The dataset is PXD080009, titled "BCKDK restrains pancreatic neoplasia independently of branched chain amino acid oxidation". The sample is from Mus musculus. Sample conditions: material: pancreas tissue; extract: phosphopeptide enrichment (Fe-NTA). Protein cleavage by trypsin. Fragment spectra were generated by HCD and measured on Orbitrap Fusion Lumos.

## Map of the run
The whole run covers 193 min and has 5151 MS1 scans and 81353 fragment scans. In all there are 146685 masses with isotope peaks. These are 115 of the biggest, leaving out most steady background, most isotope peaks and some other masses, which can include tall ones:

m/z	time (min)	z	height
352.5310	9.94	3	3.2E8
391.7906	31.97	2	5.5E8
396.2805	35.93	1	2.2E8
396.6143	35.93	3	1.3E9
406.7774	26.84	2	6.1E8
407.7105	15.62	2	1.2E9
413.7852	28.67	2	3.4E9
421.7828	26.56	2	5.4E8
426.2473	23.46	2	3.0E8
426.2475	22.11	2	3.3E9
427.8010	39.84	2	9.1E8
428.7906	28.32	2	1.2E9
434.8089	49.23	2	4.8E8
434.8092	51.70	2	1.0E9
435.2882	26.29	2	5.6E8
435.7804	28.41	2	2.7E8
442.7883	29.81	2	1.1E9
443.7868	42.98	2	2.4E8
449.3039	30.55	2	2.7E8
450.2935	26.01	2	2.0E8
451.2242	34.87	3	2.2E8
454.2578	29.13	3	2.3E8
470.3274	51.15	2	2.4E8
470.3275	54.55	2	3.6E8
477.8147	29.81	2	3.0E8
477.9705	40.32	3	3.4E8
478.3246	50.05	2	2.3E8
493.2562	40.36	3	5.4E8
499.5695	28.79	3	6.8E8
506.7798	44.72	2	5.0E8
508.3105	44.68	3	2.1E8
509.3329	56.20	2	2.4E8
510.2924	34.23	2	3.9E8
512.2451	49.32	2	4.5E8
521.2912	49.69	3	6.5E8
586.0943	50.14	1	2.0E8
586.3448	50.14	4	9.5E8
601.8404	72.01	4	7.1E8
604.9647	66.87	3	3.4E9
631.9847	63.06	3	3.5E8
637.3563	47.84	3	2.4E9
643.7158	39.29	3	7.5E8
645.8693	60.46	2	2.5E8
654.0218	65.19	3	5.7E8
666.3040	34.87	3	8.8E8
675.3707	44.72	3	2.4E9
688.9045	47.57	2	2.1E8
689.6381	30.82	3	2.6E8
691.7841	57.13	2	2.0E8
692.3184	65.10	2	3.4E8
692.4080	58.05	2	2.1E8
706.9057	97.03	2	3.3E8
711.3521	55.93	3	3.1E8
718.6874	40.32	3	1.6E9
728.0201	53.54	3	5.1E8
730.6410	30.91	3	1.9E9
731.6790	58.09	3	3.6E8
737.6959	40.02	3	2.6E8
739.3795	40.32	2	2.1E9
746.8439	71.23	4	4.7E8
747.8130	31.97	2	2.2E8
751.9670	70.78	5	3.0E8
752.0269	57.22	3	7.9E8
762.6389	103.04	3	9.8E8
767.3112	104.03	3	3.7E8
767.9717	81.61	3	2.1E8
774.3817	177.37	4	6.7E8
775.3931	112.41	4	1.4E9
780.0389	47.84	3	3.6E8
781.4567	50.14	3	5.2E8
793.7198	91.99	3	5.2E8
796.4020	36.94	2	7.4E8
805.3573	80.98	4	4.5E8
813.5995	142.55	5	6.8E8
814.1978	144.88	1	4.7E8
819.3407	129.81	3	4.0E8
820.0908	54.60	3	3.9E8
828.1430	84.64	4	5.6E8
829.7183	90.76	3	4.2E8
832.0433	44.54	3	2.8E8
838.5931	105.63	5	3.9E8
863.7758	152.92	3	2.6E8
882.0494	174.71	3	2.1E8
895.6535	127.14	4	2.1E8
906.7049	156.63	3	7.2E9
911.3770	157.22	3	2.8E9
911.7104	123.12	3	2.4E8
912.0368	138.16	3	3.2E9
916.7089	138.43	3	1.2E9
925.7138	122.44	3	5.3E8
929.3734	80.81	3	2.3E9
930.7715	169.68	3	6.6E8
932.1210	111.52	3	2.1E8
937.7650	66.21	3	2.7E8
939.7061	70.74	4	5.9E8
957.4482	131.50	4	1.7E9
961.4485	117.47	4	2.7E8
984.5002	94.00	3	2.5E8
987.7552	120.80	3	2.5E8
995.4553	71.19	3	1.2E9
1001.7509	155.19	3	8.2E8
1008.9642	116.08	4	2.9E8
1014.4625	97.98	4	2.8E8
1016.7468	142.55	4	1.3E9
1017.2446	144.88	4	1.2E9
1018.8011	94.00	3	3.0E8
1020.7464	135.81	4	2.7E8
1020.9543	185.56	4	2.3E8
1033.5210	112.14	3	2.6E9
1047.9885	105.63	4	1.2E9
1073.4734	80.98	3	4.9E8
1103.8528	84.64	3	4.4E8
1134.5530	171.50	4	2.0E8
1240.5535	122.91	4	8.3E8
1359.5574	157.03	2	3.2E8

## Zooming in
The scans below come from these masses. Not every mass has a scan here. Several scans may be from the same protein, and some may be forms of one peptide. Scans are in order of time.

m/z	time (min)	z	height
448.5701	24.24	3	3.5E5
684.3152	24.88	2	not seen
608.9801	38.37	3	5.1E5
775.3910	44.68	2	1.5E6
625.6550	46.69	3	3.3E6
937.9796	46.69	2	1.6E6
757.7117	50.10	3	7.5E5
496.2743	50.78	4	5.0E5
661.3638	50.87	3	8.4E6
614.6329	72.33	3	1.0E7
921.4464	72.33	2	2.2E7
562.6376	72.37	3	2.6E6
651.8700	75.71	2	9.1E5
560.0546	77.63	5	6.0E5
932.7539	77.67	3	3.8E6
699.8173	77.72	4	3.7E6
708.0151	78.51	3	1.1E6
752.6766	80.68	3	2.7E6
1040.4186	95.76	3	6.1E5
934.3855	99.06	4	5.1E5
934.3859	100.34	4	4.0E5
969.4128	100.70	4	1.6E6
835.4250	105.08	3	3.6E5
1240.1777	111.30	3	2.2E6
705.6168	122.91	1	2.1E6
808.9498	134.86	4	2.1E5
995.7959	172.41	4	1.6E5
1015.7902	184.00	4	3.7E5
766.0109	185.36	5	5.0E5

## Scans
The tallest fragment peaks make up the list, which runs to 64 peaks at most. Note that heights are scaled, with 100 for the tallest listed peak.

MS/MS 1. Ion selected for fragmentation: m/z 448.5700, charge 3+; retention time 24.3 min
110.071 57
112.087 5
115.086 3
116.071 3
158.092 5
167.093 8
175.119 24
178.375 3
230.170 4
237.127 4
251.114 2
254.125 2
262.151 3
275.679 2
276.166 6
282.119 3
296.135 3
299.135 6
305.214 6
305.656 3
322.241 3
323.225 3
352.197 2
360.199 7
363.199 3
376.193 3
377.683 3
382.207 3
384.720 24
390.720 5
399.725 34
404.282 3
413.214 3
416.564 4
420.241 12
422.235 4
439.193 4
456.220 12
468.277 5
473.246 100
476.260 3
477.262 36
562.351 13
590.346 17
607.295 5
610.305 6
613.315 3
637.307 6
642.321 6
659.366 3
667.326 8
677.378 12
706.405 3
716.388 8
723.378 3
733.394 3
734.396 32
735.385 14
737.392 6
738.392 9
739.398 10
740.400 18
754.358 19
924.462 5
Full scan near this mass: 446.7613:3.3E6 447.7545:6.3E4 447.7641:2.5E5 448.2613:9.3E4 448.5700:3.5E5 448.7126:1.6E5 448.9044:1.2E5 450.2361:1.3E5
Peak identities: imm(H) = 110.071 | imm(R-NH3) = 112.087 | y1-NH3 = 158.092 | y1 = 175.119 | y4++ = 237.127 | HP(+15.99) internal = 251.114 | SGH internal = 282.119 | P(+15.99)GQ internal = 299.135 | intact tag = 305.214 | y5++ = 305.656 | y3 = 360.199 | y7++ = 377.683 | b1 = 420.241 | y4-NH3 = 456.220 | y4 = 473.246 | b2 = 477.262 | a3 = 562.351 | b3 = 590.346 | y5 = 610.305 | b4-H2O = 659.366 | y6 = 667.326 | b4 = 677.378 | a5 = 706.405 | b5-H2O = 716.388 | b5 = 734.396 | y7 = 754.358 | y9 = 924.462
Peptide call: (+304.21)-DGISGHP(+15.99)GQR
Est. probability: 75%
Next best: none of these (confidence 25%)

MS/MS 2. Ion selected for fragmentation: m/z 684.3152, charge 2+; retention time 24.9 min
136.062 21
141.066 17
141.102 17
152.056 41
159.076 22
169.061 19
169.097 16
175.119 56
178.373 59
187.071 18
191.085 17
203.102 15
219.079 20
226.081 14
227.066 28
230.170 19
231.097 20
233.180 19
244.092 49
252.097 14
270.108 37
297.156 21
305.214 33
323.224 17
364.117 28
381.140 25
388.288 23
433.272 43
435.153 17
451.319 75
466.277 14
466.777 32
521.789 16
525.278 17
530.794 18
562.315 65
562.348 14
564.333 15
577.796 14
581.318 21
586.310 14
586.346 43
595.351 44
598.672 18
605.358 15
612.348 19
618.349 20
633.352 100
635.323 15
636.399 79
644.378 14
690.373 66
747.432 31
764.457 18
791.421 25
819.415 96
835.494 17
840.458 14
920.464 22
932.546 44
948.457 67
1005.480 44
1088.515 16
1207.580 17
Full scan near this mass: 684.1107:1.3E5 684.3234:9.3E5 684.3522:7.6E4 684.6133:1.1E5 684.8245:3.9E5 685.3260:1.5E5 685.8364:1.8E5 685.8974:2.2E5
Peak identities: y2-H2O = 244.092 | intact tag = 305.214 | b1 = 433.272 | b2 = 562.315 | a3 = 605.358 | b3 = 633.352 | b4 = 690.373 | a5 = 791.421 | b5 = 819.415 | a6 = 920.464 | b6 = 948.457 | b7 = 1005.480 | b8-H2O = 1088.515
Peptide call: (+304.21)-QEAGEEGTEN
Est. probability: 99%

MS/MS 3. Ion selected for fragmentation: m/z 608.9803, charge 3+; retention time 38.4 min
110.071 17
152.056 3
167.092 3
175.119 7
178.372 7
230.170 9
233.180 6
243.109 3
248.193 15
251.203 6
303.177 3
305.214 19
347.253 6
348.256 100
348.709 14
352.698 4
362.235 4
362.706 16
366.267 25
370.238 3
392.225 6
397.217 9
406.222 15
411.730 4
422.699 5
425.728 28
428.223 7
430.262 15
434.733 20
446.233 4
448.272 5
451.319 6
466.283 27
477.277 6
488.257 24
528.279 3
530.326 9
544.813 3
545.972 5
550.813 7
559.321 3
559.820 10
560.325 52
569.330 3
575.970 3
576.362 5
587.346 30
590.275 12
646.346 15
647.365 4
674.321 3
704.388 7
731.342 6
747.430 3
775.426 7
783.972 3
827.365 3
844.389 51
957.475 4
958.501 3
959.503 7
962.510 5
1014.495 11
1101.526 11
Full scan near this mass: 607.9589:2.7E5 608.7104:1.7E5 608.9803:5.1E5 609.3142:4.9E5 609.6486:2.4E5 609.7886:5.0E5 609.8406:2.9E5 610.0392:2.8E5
Peak identities: imm(H) = 110.071 | y1 = 175.119 | intact tag = 305.214 | b1 = 362.235 | b5++ = 362.706 | b6-H2O++ = 397.217 | b6++ = 406.222 | y9++ = 422.699 | b7-H2O++ = 425.728 | b7++ = 434.733 | y5 = 488.257 | b3 = 530.326 | b4 = 587.346 | y7 = 674.321 | y8 = 731.342 | y9-NH3 = 827.365 | y9 = 844.389 | y10 = 957.475 | y11 = 1014.495 | y12 = 1101.526
Peptide call: (+304.21)-GPAGHSGLP(+15.99)GADGAQGR
Est. probability: 90%

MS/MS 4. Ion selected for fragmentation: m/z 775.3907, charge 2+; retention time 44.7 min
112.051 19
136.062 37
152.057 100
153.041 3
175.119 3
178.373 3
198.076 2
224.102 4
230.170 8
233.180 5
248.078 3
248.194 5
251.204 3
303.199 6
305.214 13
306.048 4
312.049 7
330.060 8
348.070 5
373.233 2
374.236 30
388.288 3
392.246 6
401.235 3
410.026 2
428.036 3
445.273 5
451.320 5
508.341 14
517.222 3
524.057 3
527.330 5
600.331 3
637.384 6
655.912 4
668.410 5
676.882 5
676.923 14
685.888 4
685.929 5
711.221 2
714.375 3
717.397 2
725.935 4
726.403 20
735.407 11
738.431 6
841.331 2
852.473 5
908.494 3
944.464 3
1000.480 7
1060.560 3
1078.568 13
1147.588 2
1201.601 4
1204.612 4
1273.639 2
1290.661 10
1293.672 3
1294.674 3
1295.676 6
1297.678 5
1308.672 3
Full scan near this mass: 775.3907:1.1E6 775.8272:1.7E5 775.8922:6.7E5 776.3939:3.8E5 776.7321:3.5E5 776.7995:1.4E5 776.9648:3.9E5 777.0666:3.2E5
Peak identities: intact tag = 305.214 | y1 = 451.320 | y2 = 508.341 | b3-H3PO4 = 600.331 | y3 = 637.384 | b4-H3PO4 = 714.375 | precursor-H3PO4++ = 726.403 | y4 = 738.431 | y5 = 852.473 | b6-H3PO4 = 944.464 | y7-H2O = 1060.560 | y7 = 1078.568
Peptide call: (+304.21)-S(+79.97)PENTEGK(+304.21)
Est. probability: 99%

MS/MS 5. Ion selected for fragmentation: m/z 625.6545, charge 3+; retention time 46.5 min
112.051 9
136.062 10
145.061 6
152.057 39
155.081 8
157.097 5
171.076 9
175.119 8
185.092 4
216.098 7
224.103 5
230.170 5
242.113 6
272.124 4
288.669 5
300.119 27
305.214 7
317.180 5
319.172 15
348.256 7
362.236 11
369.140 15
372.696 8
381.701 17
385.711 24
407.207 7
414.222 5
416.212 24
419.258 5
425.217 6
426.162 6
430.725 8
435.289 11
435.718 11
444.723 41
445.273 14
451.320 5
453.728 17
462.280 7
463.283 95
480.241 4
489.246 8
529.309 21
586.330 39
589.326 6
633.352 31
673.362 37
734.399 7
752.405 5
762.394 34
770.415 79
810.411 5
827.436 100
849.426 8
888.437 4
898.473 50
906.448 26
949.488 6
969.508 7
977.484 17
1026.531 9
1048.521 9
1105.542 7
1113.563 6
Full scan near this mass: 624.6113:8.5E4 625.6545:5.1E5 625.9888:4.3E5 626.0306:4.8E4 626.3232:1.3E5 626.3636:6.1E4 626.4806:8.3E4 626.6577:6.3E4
Peak identities: y1 = 175.119 | intact tag = 305.214 | a1 = 348.256 | y7-H2O++ = 407.207 | y7++ = 416.212 | y8-H2O++ = 435.718 | y8++ = 444.723 | y9++ = 480.241 | a5 = 734.399 | b5 = 762.394 | y8 = 888.437
Peptide call: (+304.21)-AEAEGPGAGTARAC(+57.02)PR
Est. probability: 90%

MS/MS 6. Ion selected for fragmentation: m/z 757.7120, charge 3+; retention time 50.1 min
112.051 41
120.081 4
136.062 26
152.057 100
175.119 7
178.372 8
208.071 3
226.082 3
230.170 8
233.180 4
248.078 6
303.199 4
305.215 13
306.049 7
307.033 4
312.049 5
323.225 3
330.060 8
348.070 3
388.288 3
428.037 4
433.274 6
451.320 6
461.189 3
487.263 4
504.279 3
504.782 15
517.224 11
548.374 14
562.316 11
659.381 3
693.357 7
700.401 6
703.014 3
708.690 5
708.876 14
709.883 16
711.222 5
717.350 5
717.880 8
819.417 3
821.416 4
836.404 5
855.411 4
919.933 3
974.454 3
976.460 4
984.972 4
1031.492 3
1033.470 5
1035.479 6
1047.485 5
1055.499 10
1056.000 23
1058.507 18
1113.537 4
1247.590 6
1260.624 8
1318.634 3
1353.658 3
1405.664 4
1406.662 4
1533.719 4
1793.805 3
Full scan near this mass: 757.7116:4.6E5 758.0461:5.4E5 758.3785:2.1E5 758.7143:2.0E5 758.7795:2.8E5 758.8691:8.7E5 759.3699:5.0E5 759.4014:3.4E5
Peak identities: none
Peptide call: none found

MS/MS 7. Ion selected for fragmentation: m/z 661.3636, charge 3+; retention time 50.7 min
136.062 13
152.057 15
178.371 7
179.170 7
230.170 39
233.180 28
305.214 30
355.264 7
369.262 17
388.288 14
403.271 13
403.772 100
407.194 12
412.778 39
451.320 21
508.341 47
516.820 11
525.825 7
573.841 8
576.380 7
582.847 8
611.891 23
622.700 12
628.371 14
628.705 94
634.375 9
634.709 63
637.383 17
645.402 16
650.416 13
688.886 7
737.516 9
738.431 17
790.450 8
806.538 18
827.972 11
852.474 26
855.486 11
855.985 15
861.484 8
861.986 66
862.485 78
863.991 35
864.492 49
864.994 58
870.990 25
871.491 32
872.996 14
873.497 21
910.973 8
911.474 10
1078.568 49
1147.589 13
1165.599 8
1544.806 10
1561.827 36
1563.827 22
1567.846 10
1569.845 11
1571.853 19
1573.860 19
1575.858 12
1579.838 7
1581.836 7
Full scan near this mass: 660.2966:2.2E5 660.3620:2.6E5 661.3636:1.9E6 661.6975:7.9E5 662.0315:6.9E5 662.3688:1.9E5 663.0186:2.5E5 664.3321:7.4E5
Against scan 4, the neutral mass is about 432.30 Da heavier. The peaks in common include scan 4's y1, y2, y3, y4, y5 and y7.
Peak identities: intact tag = 305.214 | b1++ = 369.262 | b2-H3PO4++ = 403.772 | y1 = 451.320 | y2 = 508.341 | b4-H3PO4++ = 516.820 | b5-H3PO4++ = 573.841 | precursor-H3PO4+++ = 628.705 | y3 = 637.383 | b7-H3PO4++ = 688.886 | b1 = 737.516 | y4 = 738.431 | b2-H3PO4 = 806.538 | y5 = 852.474 | y7 = 1078.568 | y8-H3PO4 = 1147.589
Peptide call: (+304.21)-K(+304.21)S(+79.97)PENTEGK(+304.21)
Est. probability: 99%

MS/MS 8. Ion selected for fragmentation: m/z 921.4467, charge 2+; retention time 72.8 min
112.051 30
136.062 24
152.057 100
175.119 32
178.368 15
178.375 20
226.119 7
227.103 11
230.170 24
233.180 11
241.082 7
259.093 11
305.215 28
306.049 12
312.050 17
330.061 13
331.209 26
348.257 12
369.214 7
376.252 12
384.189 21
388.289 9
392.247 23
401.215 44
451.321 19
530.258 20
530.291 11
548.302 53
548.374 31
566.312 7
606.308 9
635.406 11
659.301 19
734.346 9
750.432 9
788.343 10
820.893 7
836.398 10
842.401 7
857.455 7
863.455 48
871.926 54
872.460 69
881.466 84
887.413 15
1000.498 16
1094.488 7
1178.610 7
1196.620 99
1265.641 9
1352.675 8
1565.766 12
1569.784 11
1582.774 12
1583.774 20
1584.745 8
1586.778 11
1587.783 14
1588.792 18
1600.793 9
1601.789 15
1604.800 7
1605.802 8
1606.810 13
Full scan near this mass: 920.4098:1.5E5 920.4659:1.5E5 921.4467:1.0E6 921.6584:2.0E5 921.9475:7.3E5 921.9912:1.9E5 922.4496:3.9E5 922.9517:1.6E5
Peak identities: y1 = 175.119 | intact tag = 305.215 | y3-NH3 = 384.189 | b1 = 392.247 | y3 = 401.215 | y4 = 530.258 | b3-H3PO4 = 548.302 | y5 = 659.301 | y6 = 788.343 | b5 = 842.401 | precursor-H3PO4++ = 872.460 | y7 = 887.413 | y8 = 1000.498 | y10-H2O = 1178.610 | y10 = 1196.620 | y11-H3PO4 = 1265.641 | y12-H3PO4 = 1352.675
Peptide call: (+304.21)-SSS(+79.97)PVLVEEEPER
Est. probability: 95%

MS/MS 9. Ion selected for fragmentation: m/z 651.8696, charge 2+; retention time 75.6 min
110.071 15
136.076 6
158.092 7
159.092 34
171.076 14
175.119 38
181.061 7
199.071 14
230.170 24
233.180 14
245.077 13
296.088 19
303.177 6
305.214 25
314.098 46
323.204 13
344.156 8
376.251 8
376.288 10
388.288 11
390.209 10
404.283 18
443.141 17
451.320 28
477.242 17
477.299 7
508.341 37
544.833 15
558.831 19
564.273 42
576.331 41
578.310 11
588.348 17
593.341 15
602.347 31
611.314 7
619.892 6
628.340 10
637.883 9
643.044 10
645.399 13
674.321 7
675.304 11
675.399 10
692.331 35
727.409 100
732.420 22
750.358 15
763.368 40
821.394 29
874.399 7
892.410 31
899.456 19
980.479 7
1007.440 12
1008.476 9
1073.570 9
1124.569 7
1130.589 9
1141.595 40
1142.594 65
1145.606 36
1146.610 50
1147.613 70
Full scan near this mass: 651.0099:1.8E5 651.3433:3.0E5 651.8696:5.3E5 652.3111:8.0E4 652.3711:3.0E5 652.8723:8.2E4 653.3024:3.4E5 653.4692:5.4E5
Peak identities: y1-NH3 = 158.092 | y1 = 175.119 | intact tag = 305.214 | y3-NH3 = 344.156 | a1 = 376.288 | b1 = 404.283 | b3 = 576.331 | y6-NH3 = 611.314 | y6 = 628.340 | b4 = 675.399 | y7 = 727.409 | b5 = 732.420 | y9 = 899.456
Peptide call: (+304.21)-VGDVGPLGER
Est. probability: 99%

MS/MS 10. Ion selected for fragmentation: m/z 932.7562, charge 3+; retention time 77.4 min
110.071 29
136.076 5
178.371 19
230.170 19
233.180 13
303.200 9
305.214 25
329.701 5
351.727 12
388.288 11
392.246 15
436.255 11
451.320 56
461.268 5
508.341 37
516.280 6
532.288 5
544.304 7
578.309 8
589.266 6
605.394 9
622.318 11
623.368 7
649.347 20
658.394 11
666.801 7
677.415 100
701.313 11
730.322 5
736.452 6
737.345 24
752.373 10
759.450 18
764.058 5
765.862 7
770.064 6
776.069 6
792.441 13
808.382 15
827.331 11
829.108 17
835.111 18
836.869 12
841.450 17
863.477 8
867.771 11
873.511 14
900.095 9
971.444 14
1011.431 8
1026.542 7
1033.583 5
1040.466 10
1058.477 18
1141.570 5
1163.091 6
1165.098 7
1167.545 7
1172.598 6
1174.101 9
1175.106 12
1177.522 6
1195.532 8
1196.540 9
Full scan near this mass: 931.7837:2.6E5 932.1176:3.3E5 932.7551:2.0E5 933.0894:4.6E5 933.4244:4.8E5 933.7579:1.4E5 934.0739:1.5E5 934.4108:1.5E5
Peak identities: imm(H) = 110.071 | imm(Y) = 136.076 | intact tag = 305.214 | b1 = 436.255 | y1 = 451.320 | b8-H2O++ = 589.266 | b3 = 622.318 | b9++ = 666.801 | y3 = 677.415 | b10-H3PO4++ = 701.313 | b4 = 737.345 | y11-H3PO4++ = 752.373 | y4 = 792.441 | b5 = 808.382 | b13-H3PO4++ = 836.869 | y5 = 863.477 | precursor-H3PO4+++ = 900.095 | b6 = 971.444 | b16-H3PO4++ = 1011.431 | y6 = 1026.542 | b7-H2O = 1040.466 | b7 = 1058.477 | y7 = 1141.570 | a8 = 1167.545 | b8-H2O = 1177.522 | b8 = 1195.532 | b8 iso1 = 1196.540
Peptide call: (+304.21)-MADDAYSHHS(+79.97)GVDYADPEK(+304.21)
Est. probability: 99%

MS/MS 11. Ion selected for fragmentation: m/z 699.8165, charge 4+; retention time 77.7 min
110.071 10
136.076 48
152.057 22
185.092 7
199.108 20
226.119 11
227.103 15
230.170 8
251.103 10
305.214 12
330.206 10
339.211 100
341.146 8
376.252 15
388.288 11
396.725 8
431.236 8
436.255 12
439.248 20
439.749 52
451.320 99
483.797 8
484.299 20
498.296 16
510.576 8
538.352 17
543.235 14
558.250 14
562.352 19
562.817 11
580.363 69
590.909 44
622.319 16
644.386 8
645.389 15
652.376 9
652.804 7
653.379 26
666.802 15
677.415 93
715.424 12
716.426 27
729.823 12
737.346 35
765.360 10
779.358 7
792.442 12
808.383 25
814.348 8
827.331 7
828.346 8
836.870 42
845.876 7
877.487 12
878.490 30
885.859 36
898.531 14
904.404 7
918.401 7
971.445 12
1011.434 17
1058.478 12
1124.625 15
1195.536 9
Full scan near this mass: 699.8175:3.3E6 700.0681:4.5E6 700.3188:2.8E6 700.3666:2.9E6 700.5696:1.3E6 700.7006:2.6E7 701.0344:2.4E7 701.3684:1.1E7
Same neutral mass as scan 10, in a different charge state and at about the same time. The peaks in common include that scan's b5, b6, b7, b8, b9++, y1, y3 and y4.
Peak identities: imm(H) = 110.071 | imm(Y) = 136.076 | PE-CO internal = 199.108 | PE internal = 227.103 | YS internal = 251.103 | intact tag = 305.214 | y3-H2O++ = 330.206 | y3++ = 339.211 | y4++ = 396.725 | b1 = 436.255 | y1 = 451.320 | y2-H2O = 562.352 | y2 = 580.363 | b13+++ = 590.909 | b3 = 622.319 | b9++ = 666.802 | y3 = 677.415 | b11-H3PO4++ = 729.823 | b4 = 737.346 | b12-H3PO4++ = 779.358 | y4 = 792.442 | b5 = 808.383 | b12++ = 828.346 | b13-H3PO4++ = 836.870 | b13++ = 885.859 | y13-H2O++ = 904.404 | b14-H3PO4++ = 918.401 | b6 = 971.445 | b16-H3PO4++ = 1011.434 | b7 = 1058.478 | b8 = 1195.536
Peptide call: (+304.21)-MADDAYSHHS(+79.97)GVDYADPEK(+304.21)
Est. probability: 99%

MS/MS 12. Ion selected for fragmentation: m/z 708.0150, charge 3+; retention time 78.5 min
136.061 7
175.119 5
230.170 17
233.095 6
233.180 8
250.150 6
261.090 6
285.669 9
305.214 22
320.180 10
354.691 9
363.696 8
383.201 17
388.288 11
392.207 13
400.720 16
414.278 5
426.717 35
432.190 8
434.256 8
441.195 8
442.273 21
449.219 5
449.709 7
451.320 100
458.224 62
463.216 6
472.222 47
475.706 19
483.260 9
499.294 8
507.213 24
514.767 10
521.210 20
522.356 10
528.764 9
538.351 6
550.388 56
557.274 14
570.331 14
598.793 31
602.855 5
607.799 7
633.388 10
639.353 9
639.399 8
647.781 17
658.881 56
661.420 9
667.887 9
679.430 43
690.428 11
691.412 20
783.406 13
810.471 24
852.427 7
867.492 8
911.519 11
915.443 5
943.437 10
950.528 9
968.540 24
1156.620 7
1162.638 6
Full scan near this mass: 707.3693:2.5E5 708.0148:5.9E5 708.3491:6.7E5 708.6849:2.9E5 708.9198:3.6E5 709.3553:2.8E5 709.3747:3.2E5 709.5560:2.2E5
Peak identities: TM internal = 233.095 | b2++ = 250.150 | ME internal = 261.090 | b3++ = 285.669 | intact tag = 305.214 | b4-H3PO4++ = 320.180 | b5-H3PO4++ = 363.696 | b6-H3PO4++ = 392.207 | a1 = 414.278 | b6-H2O++ = 432.190 | b6++ = 441.195 | b1 = 442.273 | y1 = 451.320 | b7-H3PO4++ = 472.222 | b2 = 499.294 | b7++ = 521.210 | b8-H3PO4++ = 528.764 | y2 = 550.388 | b9-H3PO4++ = 557.274 | b3 = 570.331 | b10-H3PO4++ = 607.799 | b4-H3PO4 = 639.353 | b10-H2O++ = 647.781 | y3-H2O = 661.420 | y3 = 679.430 | b6-H3PO4 = 783.406 | y4 = 810.471 | y5 = 911.519 | b7-H3PO4 = 943.437 | y6-H2O = 950.528 | y6 = 968.540
Peptide call: (+304.21)-HGAS(+79.97)SGC(+57.02)LGTMEVK(+304.21)
Est. probability: 90%
Next best: (+304.21)-HGASS(+79.97)GC(+57.02)LGTMEVK(+304.21) (confidence 10%)
The fragments leave the site open.

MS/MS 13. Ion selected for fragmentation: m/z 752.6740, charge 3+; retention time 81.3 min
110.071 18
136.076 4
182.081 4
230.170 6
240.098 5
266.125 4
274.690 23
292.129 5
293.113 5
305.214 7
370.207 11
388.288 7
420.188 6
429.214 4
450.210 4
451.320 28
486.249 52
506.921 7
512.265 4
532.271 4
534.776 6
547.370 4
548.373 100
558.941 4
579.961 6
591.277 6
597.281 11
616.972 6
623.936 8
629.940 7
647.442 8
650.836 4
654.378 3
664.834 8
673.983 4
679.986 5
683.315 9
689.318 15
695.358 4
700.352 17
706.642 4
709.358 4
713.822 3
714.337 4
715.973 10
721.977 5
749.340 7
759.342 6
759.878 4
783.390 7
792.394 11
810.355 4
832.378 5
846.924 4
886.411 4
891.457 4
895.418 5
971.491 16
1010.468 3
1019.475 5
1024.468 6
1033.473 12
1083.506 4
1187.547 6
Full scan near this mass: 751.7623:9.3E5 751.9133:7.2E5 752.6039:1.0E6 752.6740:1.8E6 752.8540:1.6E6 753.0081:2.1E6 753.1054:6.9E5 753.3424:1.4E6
Peak identities: none
Peptide call: unassigned

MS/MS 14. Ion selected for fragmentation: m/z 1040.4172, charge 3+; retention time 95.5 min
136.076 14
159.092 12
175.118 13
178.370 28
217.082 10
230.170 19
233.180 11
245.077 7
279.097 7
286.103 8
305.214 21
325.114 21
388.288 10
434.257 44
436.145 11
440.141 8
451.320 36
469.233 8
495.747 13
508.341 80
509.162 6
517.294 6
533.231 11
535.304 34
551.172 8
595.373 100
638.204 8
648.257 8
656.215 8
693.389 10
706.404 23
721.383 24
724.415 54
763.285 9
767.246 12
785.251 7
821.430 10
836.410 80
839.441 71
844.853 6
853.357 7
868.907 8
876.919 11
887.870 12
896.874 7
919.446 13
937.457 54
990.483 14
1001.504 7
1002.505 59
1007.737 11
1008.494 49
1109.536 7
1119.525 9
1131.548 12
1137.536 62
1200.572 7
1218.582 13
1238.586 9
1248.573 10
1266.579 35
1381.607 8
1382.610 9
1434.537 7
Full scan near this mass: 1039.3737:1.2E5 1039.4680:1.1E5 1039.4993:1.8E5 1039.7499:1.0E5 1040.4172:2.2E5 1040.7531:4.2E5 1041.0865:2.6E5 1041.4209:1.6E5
Peak identities: imm(Y) = 136.076 | imm(W) = 159.092 | DT internal = 217.082 | ED internal = 245.077 | YD internal = 279.097 | intact tag = 305.214 | b1 = 434.257 | y1 = 451.320 | y2 = 508.341 | b2-H2O = 517.294 | b2 = 535.304 | y3 = 595.373 | a3 = 693.389 | y4-H2O = 706.404 | b3 = 721.383 | y4 = 724.415 | y5-H2O = 821.430 | b4 = 836.410 | y5 = 839.441 | b5-H2O = 919.446 | b5 = 937.457 | b6-H2O = 990.483 | y6 = 1002.505 | b6 = 1008.494 | a7 = 1109.536 | b7-H2O = 1119.525 | y7 = 1131.548 | b7 = 1137.536 | y8-H2O = 1200.572 | y8 = 1218.582 | a8 = 1238.586 | b8-H2O = 1248.573 | b8 = 1266.579 | b9 = 1381.607 | b9 iso1 = 1382.610
Peptide call: (+304.21)-ETWDTAEEDS(+79.97)GT(+79.97)DSEYDESGK(+304.21)
Est. probability: 70%
Next best: (+304.21)-ETWDTAEEDS(+79.97)GTDS(+79.97)EYDESGK(+304.21) (confidence 15%); (+304.21)-ETWDTAEEDSGT(+79.97)DS(+79.97)EYDESGK(+304.21) (confidence 10%)
The fragments leave the site open.

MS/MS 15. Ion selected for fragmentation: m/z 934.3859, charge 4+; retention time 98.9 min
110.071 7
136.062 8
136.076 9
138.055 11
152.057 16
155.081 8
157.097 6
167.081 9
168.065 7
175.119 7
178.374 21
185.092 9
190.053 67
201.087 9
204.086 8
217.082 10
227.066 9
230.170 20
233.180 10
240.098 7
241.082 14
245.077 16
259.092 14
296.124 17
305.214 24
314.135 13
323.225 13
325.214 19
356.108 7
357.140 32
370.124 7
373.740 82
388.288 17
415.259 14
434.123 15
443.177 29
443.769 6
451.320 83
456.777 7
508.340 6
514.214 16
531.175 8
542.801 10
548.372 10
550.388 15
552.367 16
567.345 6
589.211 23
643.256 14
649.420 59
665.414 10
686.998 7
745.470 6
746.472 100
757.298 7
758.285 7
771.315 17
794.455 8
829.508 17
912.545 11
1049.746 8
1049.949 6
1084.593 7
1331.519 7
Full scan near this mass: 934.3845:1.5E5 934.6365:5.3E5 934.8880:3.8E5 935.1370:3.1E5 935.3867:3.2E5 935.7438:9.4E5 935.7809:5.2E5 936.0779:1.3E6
Peak identities: PG internal = 155.081 | PS-CO internal = 157.097 | PS-H2O internal = 167.081 | PS internal = 185.092 | b1 = 190.053 | EA internal = 201.087 | SE internal = 217.082 | ED-H2O internal = 227.066 | EE-H2O internal = 241.082 | ED internal = 245.077 | EE internal = 259.092 | PSE-H2O internal = 296.124 | intact tag = 305.214 | PSE internal = 314.135 | y3++ = 325.214 | PSGD internal = 357.140 | b3-CH4SO = 370.124 | y4++ = 373.740 | y5-H3PO4++ = 415.259 | b3 = 434.123 | PSEE internal = 443.177 | y1 = 451.320 | PSEEA internal = 514.214 | b4 = 531.175 | y2 = 552.367 | PGMGMD internal = 589.211 | PSEEAE internal = 643.256 | y3 = 649.420 | y4 = 746.472 | y5-H3PO4 = 829.508
Peptide call: (+42.01)-M(+15.99)EDPSEEAEQPSGDPGMGMDSVEAGDTT(+79.97)PPTK(+304.21)
Est. probability: 85%
Next best: none of these (confidence 15%)

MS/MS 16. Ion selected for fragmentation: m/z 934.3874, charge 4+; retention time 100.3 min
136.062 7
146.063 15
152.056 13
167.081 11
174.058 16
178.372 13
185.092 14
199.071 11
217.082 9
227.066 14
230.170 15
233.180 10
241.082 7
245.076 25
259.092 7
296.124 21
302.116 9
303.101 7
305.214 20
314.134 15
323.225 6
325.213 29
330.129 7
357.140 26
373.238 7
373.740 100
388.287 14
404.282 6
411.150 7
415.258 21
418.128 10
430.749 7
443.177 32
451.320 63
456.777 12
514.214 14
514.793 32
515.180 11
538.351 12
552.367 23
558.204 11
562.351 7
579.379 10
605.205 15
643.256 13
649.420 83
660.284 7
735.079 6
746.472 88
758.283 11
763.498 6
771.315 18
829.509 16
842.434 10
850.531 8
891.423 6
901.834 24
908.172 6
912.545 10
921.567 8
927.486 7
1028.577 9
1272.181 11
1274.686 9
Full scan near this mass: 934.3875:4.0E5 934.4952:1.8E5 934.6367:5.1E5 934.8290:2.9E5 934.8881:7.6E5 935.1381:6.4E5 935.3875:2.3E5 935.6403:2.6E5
Peak identities: a1 = 146.063 | PS-H2O internal = 167.081 | b1 = 174.058 | PS internal = 185.092 | SE-H2O internal = 199.071 | SE internal = 217.082 | ED-H2O internal = 227.066 | EE-H2O internal = 241.082 | ED internal = 245.076 | EE internal = 259.092 | PSE-H2O internal = 296.124 | PGM(+15.99) internal = 302.116 | b2 = 303.101 | intact tag = 305.214 | PSE internal = 314.134 | y3++ = 325.213 | EEA internal = 330.129 | PSGD internal = 357.140 | y4++ = 373.740 | y5-H3PO4++ = 415.258 | b3 = 418.128 | PSEE internal = 443.177 | y1 = 451.320 | PSEEA internal = 514.214 | b4 = 515.180 | y2 = 552.367 | PGM(+15.99)GMD internal = 605.205 | PSEEAE internal = 643.256 | y3 = 649.420 | y4 = 746.472 | y5-H3PO4 = 829.509 | y5 = 927.486
Peptide call: (+42.01)-MEDPSEEAEQPSGDPGM(+15.99)GMDSVEAGDTT(+79.97)PPTK(+304.21)
Est. probability: 45%
Next best: (+42.01)-MEDPSEEAEQPSGDPGMGM(+15.99)DSVEAGDTT(+79.97)PPTK(+304.21) (confidence 45%)
The fragments leave the site open.

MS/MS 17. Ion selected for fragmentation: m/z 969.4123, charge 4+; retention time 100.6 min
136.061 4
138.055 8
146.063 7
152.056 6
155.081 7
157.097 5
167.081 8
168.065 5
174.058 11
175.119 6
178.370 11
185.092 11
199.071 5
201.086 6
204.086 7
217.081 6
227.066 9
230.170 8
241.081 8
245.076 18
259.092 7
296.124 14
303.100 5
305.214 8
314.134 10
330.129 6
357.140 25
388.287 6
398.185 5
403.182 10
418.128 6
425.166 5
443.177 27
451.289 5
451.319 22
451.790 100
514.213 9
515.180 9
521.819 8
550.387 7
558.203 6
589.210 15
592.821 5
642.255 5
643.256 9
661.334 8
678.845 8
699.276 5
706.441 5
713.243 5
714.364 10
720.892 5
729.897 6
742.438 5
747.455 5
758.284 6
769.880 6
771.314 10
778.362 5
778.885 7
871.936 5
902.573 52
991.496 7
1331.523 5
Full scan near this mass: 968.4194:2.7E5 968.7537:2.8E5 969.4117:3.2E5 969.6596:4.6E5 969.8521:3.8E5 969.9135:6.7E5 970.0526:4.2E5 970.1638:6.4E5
Peak identities: a1 = 146.063 | b1 = 174.058 | y1 = 175.119 | PSE-H2O internal = 296.124 | b2 = 303.100 | intact tag = 305.214 | PSE internal = 314.134 | EEA internal = 330.129 | PSGD internal = 357.140 | b3 = 418.128 | PSEE internal = 443.177 | y5++ = 451.790 | PSEEA internal = 514.213 | b4 = 515.180 | PGMGMD internal = 589.210 | y7++ = 592.821 | PSEEAE internal = 643.256 | y9++ = 678.845 | b6-H2O = 713.243 | y10++ = 714.364 | y11-H3PO4++ = 729.897 | y11-H2O++ = 769.880 | y11++ = 778.885 | y13++ = 871.936 | y5 = 902.573
Peptide call: (+42.01)-MEDPSEEAEQPSGDPGMGMDSVEAGDTT(+79.97)PPTK(+304.21)R
Est. probability: 55%
Next best: (+42.01)-MEDPSEEAEQPSGDPGMGMDSVEAGDT(+79.97)TPPTK(+304.21)R (confidence 35%)
The fragments leave the site open.

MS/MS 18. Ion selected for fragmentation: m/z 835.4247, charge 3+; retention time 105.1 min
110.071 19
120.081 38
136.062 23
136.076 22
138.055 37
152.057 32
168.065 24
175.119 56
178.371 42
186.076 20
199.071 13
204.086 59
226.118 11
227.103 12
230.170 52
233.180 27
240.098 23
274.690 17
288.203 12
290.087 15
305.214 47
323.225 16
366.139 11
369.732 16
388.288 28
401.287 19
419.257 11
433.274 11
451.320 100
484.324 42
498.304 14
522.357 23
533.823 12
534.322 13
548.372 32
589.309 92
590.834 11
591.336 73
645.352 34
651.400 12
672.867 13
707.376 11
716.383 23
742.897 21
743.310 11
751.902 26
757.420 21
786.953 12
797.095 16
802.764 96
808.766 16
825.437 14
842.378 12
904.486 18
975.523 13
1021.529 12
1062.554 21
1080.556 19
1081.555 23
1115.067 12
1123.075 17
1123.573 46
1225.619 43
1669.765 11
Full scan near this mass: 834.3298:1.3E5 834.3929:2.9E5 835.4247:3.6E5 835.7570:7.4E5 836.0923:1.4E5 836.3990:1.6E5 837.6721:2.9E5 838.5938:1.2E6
Peak identities: imm(F) = 120.081 | imm(Y) = 136.076 | y1 = 175.119 | y2 = 288.203 | intact tag = 305.214 | y3 = 401.287 | y4-H3PO4 = 484.324 | b3++ = 498.304 | b4++ = 533.823 | b4++ iso1 = 534.322 | b5++ = 591.336 | b6++ = 672.867 | b7-H2O++ = 707.376 | b7++ = 716.383 | b8-H2O++ = 742.897 | b8++ = 751.902 | y7-H3PO4 = 757.420 | precursor-H3PO4+++ = 802.764 | b9++ = 825.437 | y9-H3PO4 = 975.523 | y10-H3PO4 = 1062.554 | y11-H3PO4 = 1225.619 | y15-H3PO4 = 1669.765
Peptide call: (+304.21)-K(+304.21)EEADYSAFGTDT(+79.97)LIR
Est. probability: 80%
Next best: (+304.21)-K(+304.21)EEADYSAFGT(+79.97)DTLIR (confidence 15%)
The fragments leave the site open.

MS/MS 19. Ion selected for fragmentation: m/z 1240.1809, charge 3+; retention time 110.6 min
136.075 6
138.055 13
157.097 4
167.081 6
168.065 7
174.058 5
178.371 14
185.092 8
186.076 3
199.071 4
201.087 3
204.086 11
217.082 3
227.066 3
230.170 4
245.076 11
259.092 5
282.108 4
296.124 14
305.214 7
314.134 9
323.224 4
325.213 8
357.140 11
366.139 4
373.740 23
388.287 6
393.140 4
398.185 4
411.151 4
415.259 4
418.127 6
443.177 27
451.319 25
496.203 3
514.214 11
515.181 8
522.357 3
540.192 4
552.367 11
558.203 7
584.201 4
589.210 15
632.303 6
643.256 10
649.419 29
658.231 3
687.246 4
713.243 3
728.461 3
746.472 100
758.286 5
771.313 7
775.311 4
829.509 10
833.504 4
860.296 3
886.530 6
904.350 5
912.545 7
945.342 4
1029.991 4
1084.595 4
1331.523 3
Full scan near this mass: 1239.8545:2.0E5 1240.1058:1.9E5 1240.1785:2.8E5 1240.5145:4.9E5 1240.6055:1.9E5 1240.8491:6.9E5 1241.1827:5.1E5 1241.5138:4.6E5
Compared with scan 15, this peptide measures about 15.99 Da lighter. Recurring here: scan 15's y1, y2, y3, y3++, y4 and y4++. Moved by the same mass: scan 15's b1 to 174.058, b3 to 418.127, b4 to 515.181.
Peak identities: PS-CO internal = 157.097 | PS-H2O internal = 167.081 | b1 = 174.058 | PS internal = 185.092 | SE-H2O internal = 199.071 | EA internal = 201.087 | SE internal = 217.082 | ED-H2O internal = 227.066 | ED internal = 245.076 | EE internal = 259.092 | PSE-H2O internal = 296.124 | intact tag = 305.214 | PSE internal = 314.134 | y3++ = 325.213 | PSGD internal = 357.140 | y4++ = 373.740 | y5-H3PO4++ = 415.259 | b3 = 418.127 | PSEE internal = 443.177 | y1 = 451.319 | PSEEA internal = 514.214 | b4 = 515.181 | y2 = 552.367 | b5-H2O = 584.201 | PGMGMD internal = 589.210 | PSEEAE internal = 643.256 | y3 = 649.419 | b6-H2O = 713.243 | y4-H2O = 728.461 | y4 = 746.472 | y5-H3PO4 = 829.509 | b7 = 860.296
Peptide call: (+42.01)-MEDPSEEAEQPSGDPGMGMDSVEAGDTT(+79.97)PPTK(+304.21)
Est. probability: 85%
Next best: none of these (confidence 15%)

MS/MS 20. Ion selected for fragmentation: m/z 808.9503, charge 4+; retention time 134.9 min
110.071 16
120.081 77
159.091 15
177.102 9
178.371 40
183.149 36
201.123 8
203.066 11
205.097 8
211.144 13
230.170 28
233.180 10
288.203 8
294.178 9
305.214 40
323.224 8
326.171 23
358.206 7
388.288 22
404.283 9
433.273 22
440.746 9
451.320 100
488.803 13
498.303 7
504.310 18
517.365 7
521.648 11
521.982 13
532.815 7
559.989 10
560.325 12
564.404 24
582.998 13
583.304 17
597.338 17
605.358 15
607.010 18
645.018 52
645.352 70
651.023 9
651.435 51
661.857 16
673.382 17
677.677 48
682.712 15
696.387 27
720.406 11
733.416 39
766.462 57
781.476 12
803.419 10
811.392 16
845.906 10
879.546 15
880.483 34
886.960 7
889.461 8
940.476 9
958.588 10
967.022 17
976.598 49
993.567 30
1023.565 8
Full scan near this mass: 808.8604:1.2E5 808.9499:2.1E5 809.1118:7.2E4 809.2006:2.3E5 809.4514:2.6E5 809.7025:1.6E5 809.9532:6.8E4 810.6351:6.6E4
Peak identities: imm(H) = 110.071 | imm(F) = 120.081 | LP-CO internal = 183.149 | SL internal = 201.123 | DS internal = 203.066 | LP internal = 211.144 | intact tag = 305.214 | PLD internal = 326.171 | b1 = 433.273 | y1 = 451.320 | y6++ = 488.803 | b2 = 504.310 | b8+++ = 521.648 | b8+++ iso1 = 521.982 | b9+++ = 559.989 | b9+++ iso1 = 560.325 | y2 = 564.404 | b3 = 605.358 | y3 = 651.435 | b12+++ = 677.677 | b4 = 733.416 | y4 = 766.462 | y5 = 879.546 | b5 = 880.483 | y6-H2O = 958.588 | b12-H3PO4++ = 967.022 | y6 = 976.598 | b6 = 993.567 | b13-H3PO4++ = 1023.565
Peptide call: (+304.21)-QATQFLHK(+304.21)DS(+79.97)ADLLPLDSLK(+304.21)
Est. probability: 99%

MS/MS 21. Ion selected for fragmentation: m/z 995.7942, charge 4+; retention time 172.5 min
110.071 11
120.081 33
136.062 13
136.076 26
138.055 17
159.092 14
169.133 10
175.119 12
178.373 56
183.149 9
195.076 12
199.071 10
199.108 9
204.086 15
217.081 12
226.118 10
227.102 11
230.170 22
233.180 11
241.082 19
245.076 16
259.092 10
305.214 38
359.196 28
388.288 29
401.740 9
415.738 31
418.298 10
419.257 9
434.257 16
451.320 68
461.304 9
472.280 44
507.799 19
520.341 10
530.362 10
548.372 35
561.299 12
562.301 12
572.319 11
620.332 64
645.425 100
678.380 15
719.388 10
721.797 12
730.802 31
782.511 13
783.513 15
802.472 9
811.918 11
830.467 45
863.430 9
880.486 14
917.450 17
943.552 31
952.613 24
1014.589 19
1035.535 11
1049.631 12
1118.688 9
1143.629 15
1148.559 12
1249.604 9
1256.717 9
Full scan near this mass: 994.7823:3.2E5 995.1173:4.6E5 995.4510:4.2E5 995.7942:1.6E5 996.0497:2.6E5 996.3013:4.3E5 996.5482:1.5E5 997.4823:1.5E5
Peak identities: intact tag = 305.214 | b1 = 419.257 | y1 = 451.320 | y2-H2O = 530.362 | y2 = 548.372 | b3 = 620.332 | y3 = 645.425 | a5 = 802.472 | b5 = 830.467 | b6 = 943.552 | y6 = 952.613 | b7 = 1014.589 | y8-H3PO4 = 1118.688 | b8 = 1143.629 | b9 = 1256.717
Peptide call: (+304.21)-NSNPIIAELSQAMNSGTVLSK(+304.21)PS(+79.97)PPLPPK(+304.21)
Est. probability: 65%
Next best: (+304.21)-NSNPIIAELS(+79.97)QAMNSGTVLSK(+304.21)PSPPLPPK(+304.21) (confidence 10%); (+304.21)-NSNPIIAELSQAMNS(+79.97)GTVLSK(+304.21)PSPPLPPK(+304.21) (confidence 5%); none of these (confidence 20%)
The fragments leave the site open.

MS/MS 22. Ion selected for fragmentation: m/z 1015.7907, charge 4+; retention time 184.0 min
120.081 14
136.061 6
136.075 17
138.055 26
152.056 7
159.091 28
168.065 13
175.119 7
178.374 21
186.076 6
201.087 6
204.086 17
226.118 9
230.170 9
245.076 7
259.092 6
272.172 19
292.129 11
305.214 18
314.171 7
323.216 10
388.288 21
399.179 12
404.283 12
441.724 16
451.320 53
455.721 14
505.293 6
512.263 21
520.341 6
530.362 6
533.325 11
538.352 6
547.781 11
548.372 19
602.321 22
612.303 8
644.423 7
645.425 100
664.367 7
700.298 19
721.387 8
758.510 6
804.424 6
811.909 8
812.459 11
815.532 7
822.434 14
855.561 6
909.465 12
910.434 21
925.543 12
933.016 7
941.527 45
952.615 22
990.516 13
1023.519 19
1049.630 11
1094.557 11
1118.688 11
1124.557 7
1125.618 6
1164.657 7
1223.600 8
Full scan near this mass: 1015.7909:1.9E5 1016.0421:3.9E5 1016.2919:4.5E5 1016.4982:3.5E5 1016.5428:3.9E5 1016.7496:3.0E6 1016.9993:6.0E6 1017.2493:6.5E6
Peak identities: intact tag = 305.214 | IAE internal = 314.171 | y3++ = 323.216 | y1 = 451.320 | y2-H2O = 530.362 | y2 = 548.372 | b3-H3PO4 = 602.321 | y3 = 645.425 | b3 = 700.298 | y4 = 758.510 | b5-H3PO4 = 812.459 | y5 = 855.561 | b5 = 910.434 | b6-H3PO4 = 925.543 | y6 = 952.615 | b6 = 1023.519 | b7 = 1094.557 | y8-H3PO4 = 1118.688 | b8-H3PO4 = 1125.618 | b8 = 1223.600
Peptide call: (+304.21)-NS(+79.97)NPIIAELSQAMNSGTVLSK(+304.21)PS(+79.97)PPLPPK(+304.21)
Est. probability: 70%
Next best: (+304.21)-NS(+79.97)NPIIAELSQAMNS(+79.97)GTVLSK(+304.21)PSPPLPPK(+304.21) (confidence 10%); none of these (confidence 20%)
The fragments leave the site open.

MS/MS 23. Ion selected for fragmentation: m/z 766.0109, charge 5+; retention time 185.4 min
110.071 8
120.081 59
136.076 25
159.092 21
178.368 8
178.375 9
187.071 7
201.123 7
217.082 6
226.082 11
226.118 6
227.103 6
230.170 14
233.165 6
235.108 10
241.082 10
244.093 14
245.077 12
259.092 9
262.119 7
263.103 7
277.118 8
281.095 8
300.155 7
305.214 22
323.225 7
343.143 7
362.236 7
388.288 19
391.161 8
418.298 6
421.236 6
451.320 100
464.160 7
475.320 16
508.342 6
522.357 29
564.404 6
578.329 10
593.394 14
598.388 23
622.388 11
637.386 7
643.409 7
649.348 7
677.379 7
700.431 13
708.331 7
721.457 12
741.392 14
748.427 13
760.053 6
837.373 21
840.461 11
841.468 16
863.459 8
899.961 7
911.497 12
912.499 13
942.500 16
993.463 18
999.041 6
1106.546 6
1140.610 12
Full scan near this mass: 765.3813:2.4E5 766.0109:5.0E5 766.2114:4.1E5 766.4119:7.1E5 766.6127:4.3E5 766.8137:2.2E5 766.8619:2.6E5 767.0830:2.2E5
Peak identities: imm(H) = 110.071 | imm(F) = 120.081 | imm(Y) = 136.076 | intact tag = 305.214 | b1 = 362.236 | FNE internal = 391.161 | y1 = 451.320 | b2 = 475.320 | y2 = 522.357 | y3 = 593.394 | b4 = 700.431 | b16++ = 942.500 | b17++ = 999.041
Peptide call: (+304.21)-GLPQLGTLGAGNHYAEIQVVDEIFNEYAAK(+304.21)
Est. probability: 90%

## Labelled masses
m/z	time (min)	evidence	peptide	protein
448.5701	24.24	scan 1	(+304.21)-DGISGHP(+15.99)GQR (uncertain)	Col5a3, if the peptide is right
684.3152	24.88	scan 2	(+304.21)-QEAGEEGTEN	a variant or close relative of Hmgn3
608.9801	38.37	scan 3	(+304.21)-GPAGHSGLP(+15.99)GADGAQGR	Col5a3
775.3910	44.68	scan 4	(+304.21)-S(+79.97)PENTEGK(+304.21)	Hmgn3
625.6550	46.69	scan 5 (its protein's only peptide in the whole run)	(+304.21)-AEAEGPGAGTARAC(+57.02)PR	Arhgap23 (rests on one peptide)
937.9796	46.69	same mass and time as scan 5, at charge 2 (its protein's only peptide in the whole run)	(+304.21)-AEAEGPGAGTARAC(+57.02)PR	Arhgap23 (rests on one peptide)
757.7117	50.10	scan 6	unassigned	-
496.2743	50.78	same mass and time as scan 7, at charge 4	(+304.21)-K(+304.21)S(+79.97)PENTEGK(+304.21)	Hmgn3
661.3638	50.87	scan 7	(+304.21)-K(+304.21)S(+79.97)PENTEGK(+304.21)	Hmgn3
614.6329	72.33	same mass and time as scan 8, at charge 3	(+304.21)-SSS(+79.97)PVLVEEEPER	Phactr4
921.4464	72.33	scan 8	(+304.21)-SSS(+79.97)PVLVEEEPER	Phactr4
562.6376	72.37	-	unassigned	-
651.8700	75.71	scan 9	(+304.21)-VGDVGPLGER	Col5a3
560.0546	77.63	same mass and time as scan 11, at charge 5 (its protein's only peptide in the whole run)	(+304.21)-MADDAYSHHS(+79.97)GVDYADPEK(+304.21)	Cav2 (rests on one peptide)
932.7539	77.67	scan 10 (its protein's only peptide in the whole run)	(+304.21)-MADDAYSHHS(+79.97)GVDYADPEK(+304.21)	Cav2 (rests on one peptide)
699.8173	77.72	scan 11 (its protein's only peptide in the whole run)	(+304.21)-MADDAYSHHS(+79.97)GVDYADPEK(+304.21)	Cav2 (rests on one peptide)
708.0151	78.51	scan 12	(+304.21)-HGAS(+79.97)SGC(+57.02)LGTMEVK(+304.21) (site uncertain)	Pard6b
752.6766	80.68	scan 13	unassigned	-
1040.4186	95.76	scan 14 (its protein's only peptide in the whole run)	(+304.21)-ETWDTAEEDS(+79.97)GT(+79.97)DSEYDESGK(+304.21) (site uncertain)	Usp47 (rests on one peptide)
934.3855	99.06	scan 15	(+42.01)-M(+15.99)EDPSEEAEQPSGDPGMGMDSVEAGDTT(+79.97)PPTK(+304.21)	Phactr4
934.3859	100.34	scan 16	(+42.01)-MEDPSEEAEQPSGDPGM(+15.99)GMDSVEAGDTT(+79.97)PPTK(+304.21) (site uncertain)	Phactr4
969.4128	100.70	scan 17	(+42.01)-MEDPSEEAEQPSGDPGMGMDSVEAGDTT(+79.97)PPTK(+304.21)R (site uncertain)	Phactr4
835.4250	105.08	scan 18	(+304.21)-K(+304.21)EEADYSAFGTDT(+79.97)LIR (site uncertain)	Pard6b
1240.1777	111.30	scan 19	(+42.01)-MEDPSEEAEQPSGDPGMGMDSVEAGDTT(+79.97)PPTK(+304.21)	Phactr4
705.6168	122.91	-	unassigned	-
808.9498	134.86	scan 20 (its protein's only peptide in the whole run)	(+304.21)-QATQFLHK(+304.21)DS(+79.97)ADLLPLDSLK(+304.21)	Nrip2 (rests on one peptide)
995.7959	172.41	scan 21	(+304.21)-NSNPIIAELSQAMNSGTVLSK(+304.21)PS(+79.97)PPLPPK(+304.21) (site uncertain)	Phactr4
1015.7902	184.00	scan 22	(+304.21)-NS(+79.97)NPIIAELSQAMNSGTVLSK(+304.21)PS(+79.97)PPLPPK(+304.21) (uncertain)	Phactr4, if the peptide is right
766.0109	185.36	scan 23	(+304.21)-GLPQLGTLGAGNHYAEIQVVDEIFNEYAAK(+304.21)	Rtcb

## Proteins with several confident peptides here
- Scans 2, 4 and 7: 3 peptides of High mobility group nucleosome-binding domain-containing protein 3 (Hmgn3, Q9DCB1) or of its close relatives.
- Scans 3 and 9: 2 peptides of Collagen type V alpha 3 chain (Col5a3, Q9JLI2). These scans cover residues 924-933 and 1105-1121 of its 1739 residues. Scan 1 may belong here too.
- Scans 8, 15, 16, 17, 19 and 21: 4 peptides of Phosphatase and actin regulator 4 (Phactr4, Q501J7). These scans cover residues 1-33, 116-128 and 263-291 of its 694 residues. Scan 22 may belong here too.
- Scans 12 and 18: 2 peptides of Partitioning defective 6 homolog beta (Pard6b, Q9JK83). These scans cover residues 7-20 and 96-111 of its 371 residues.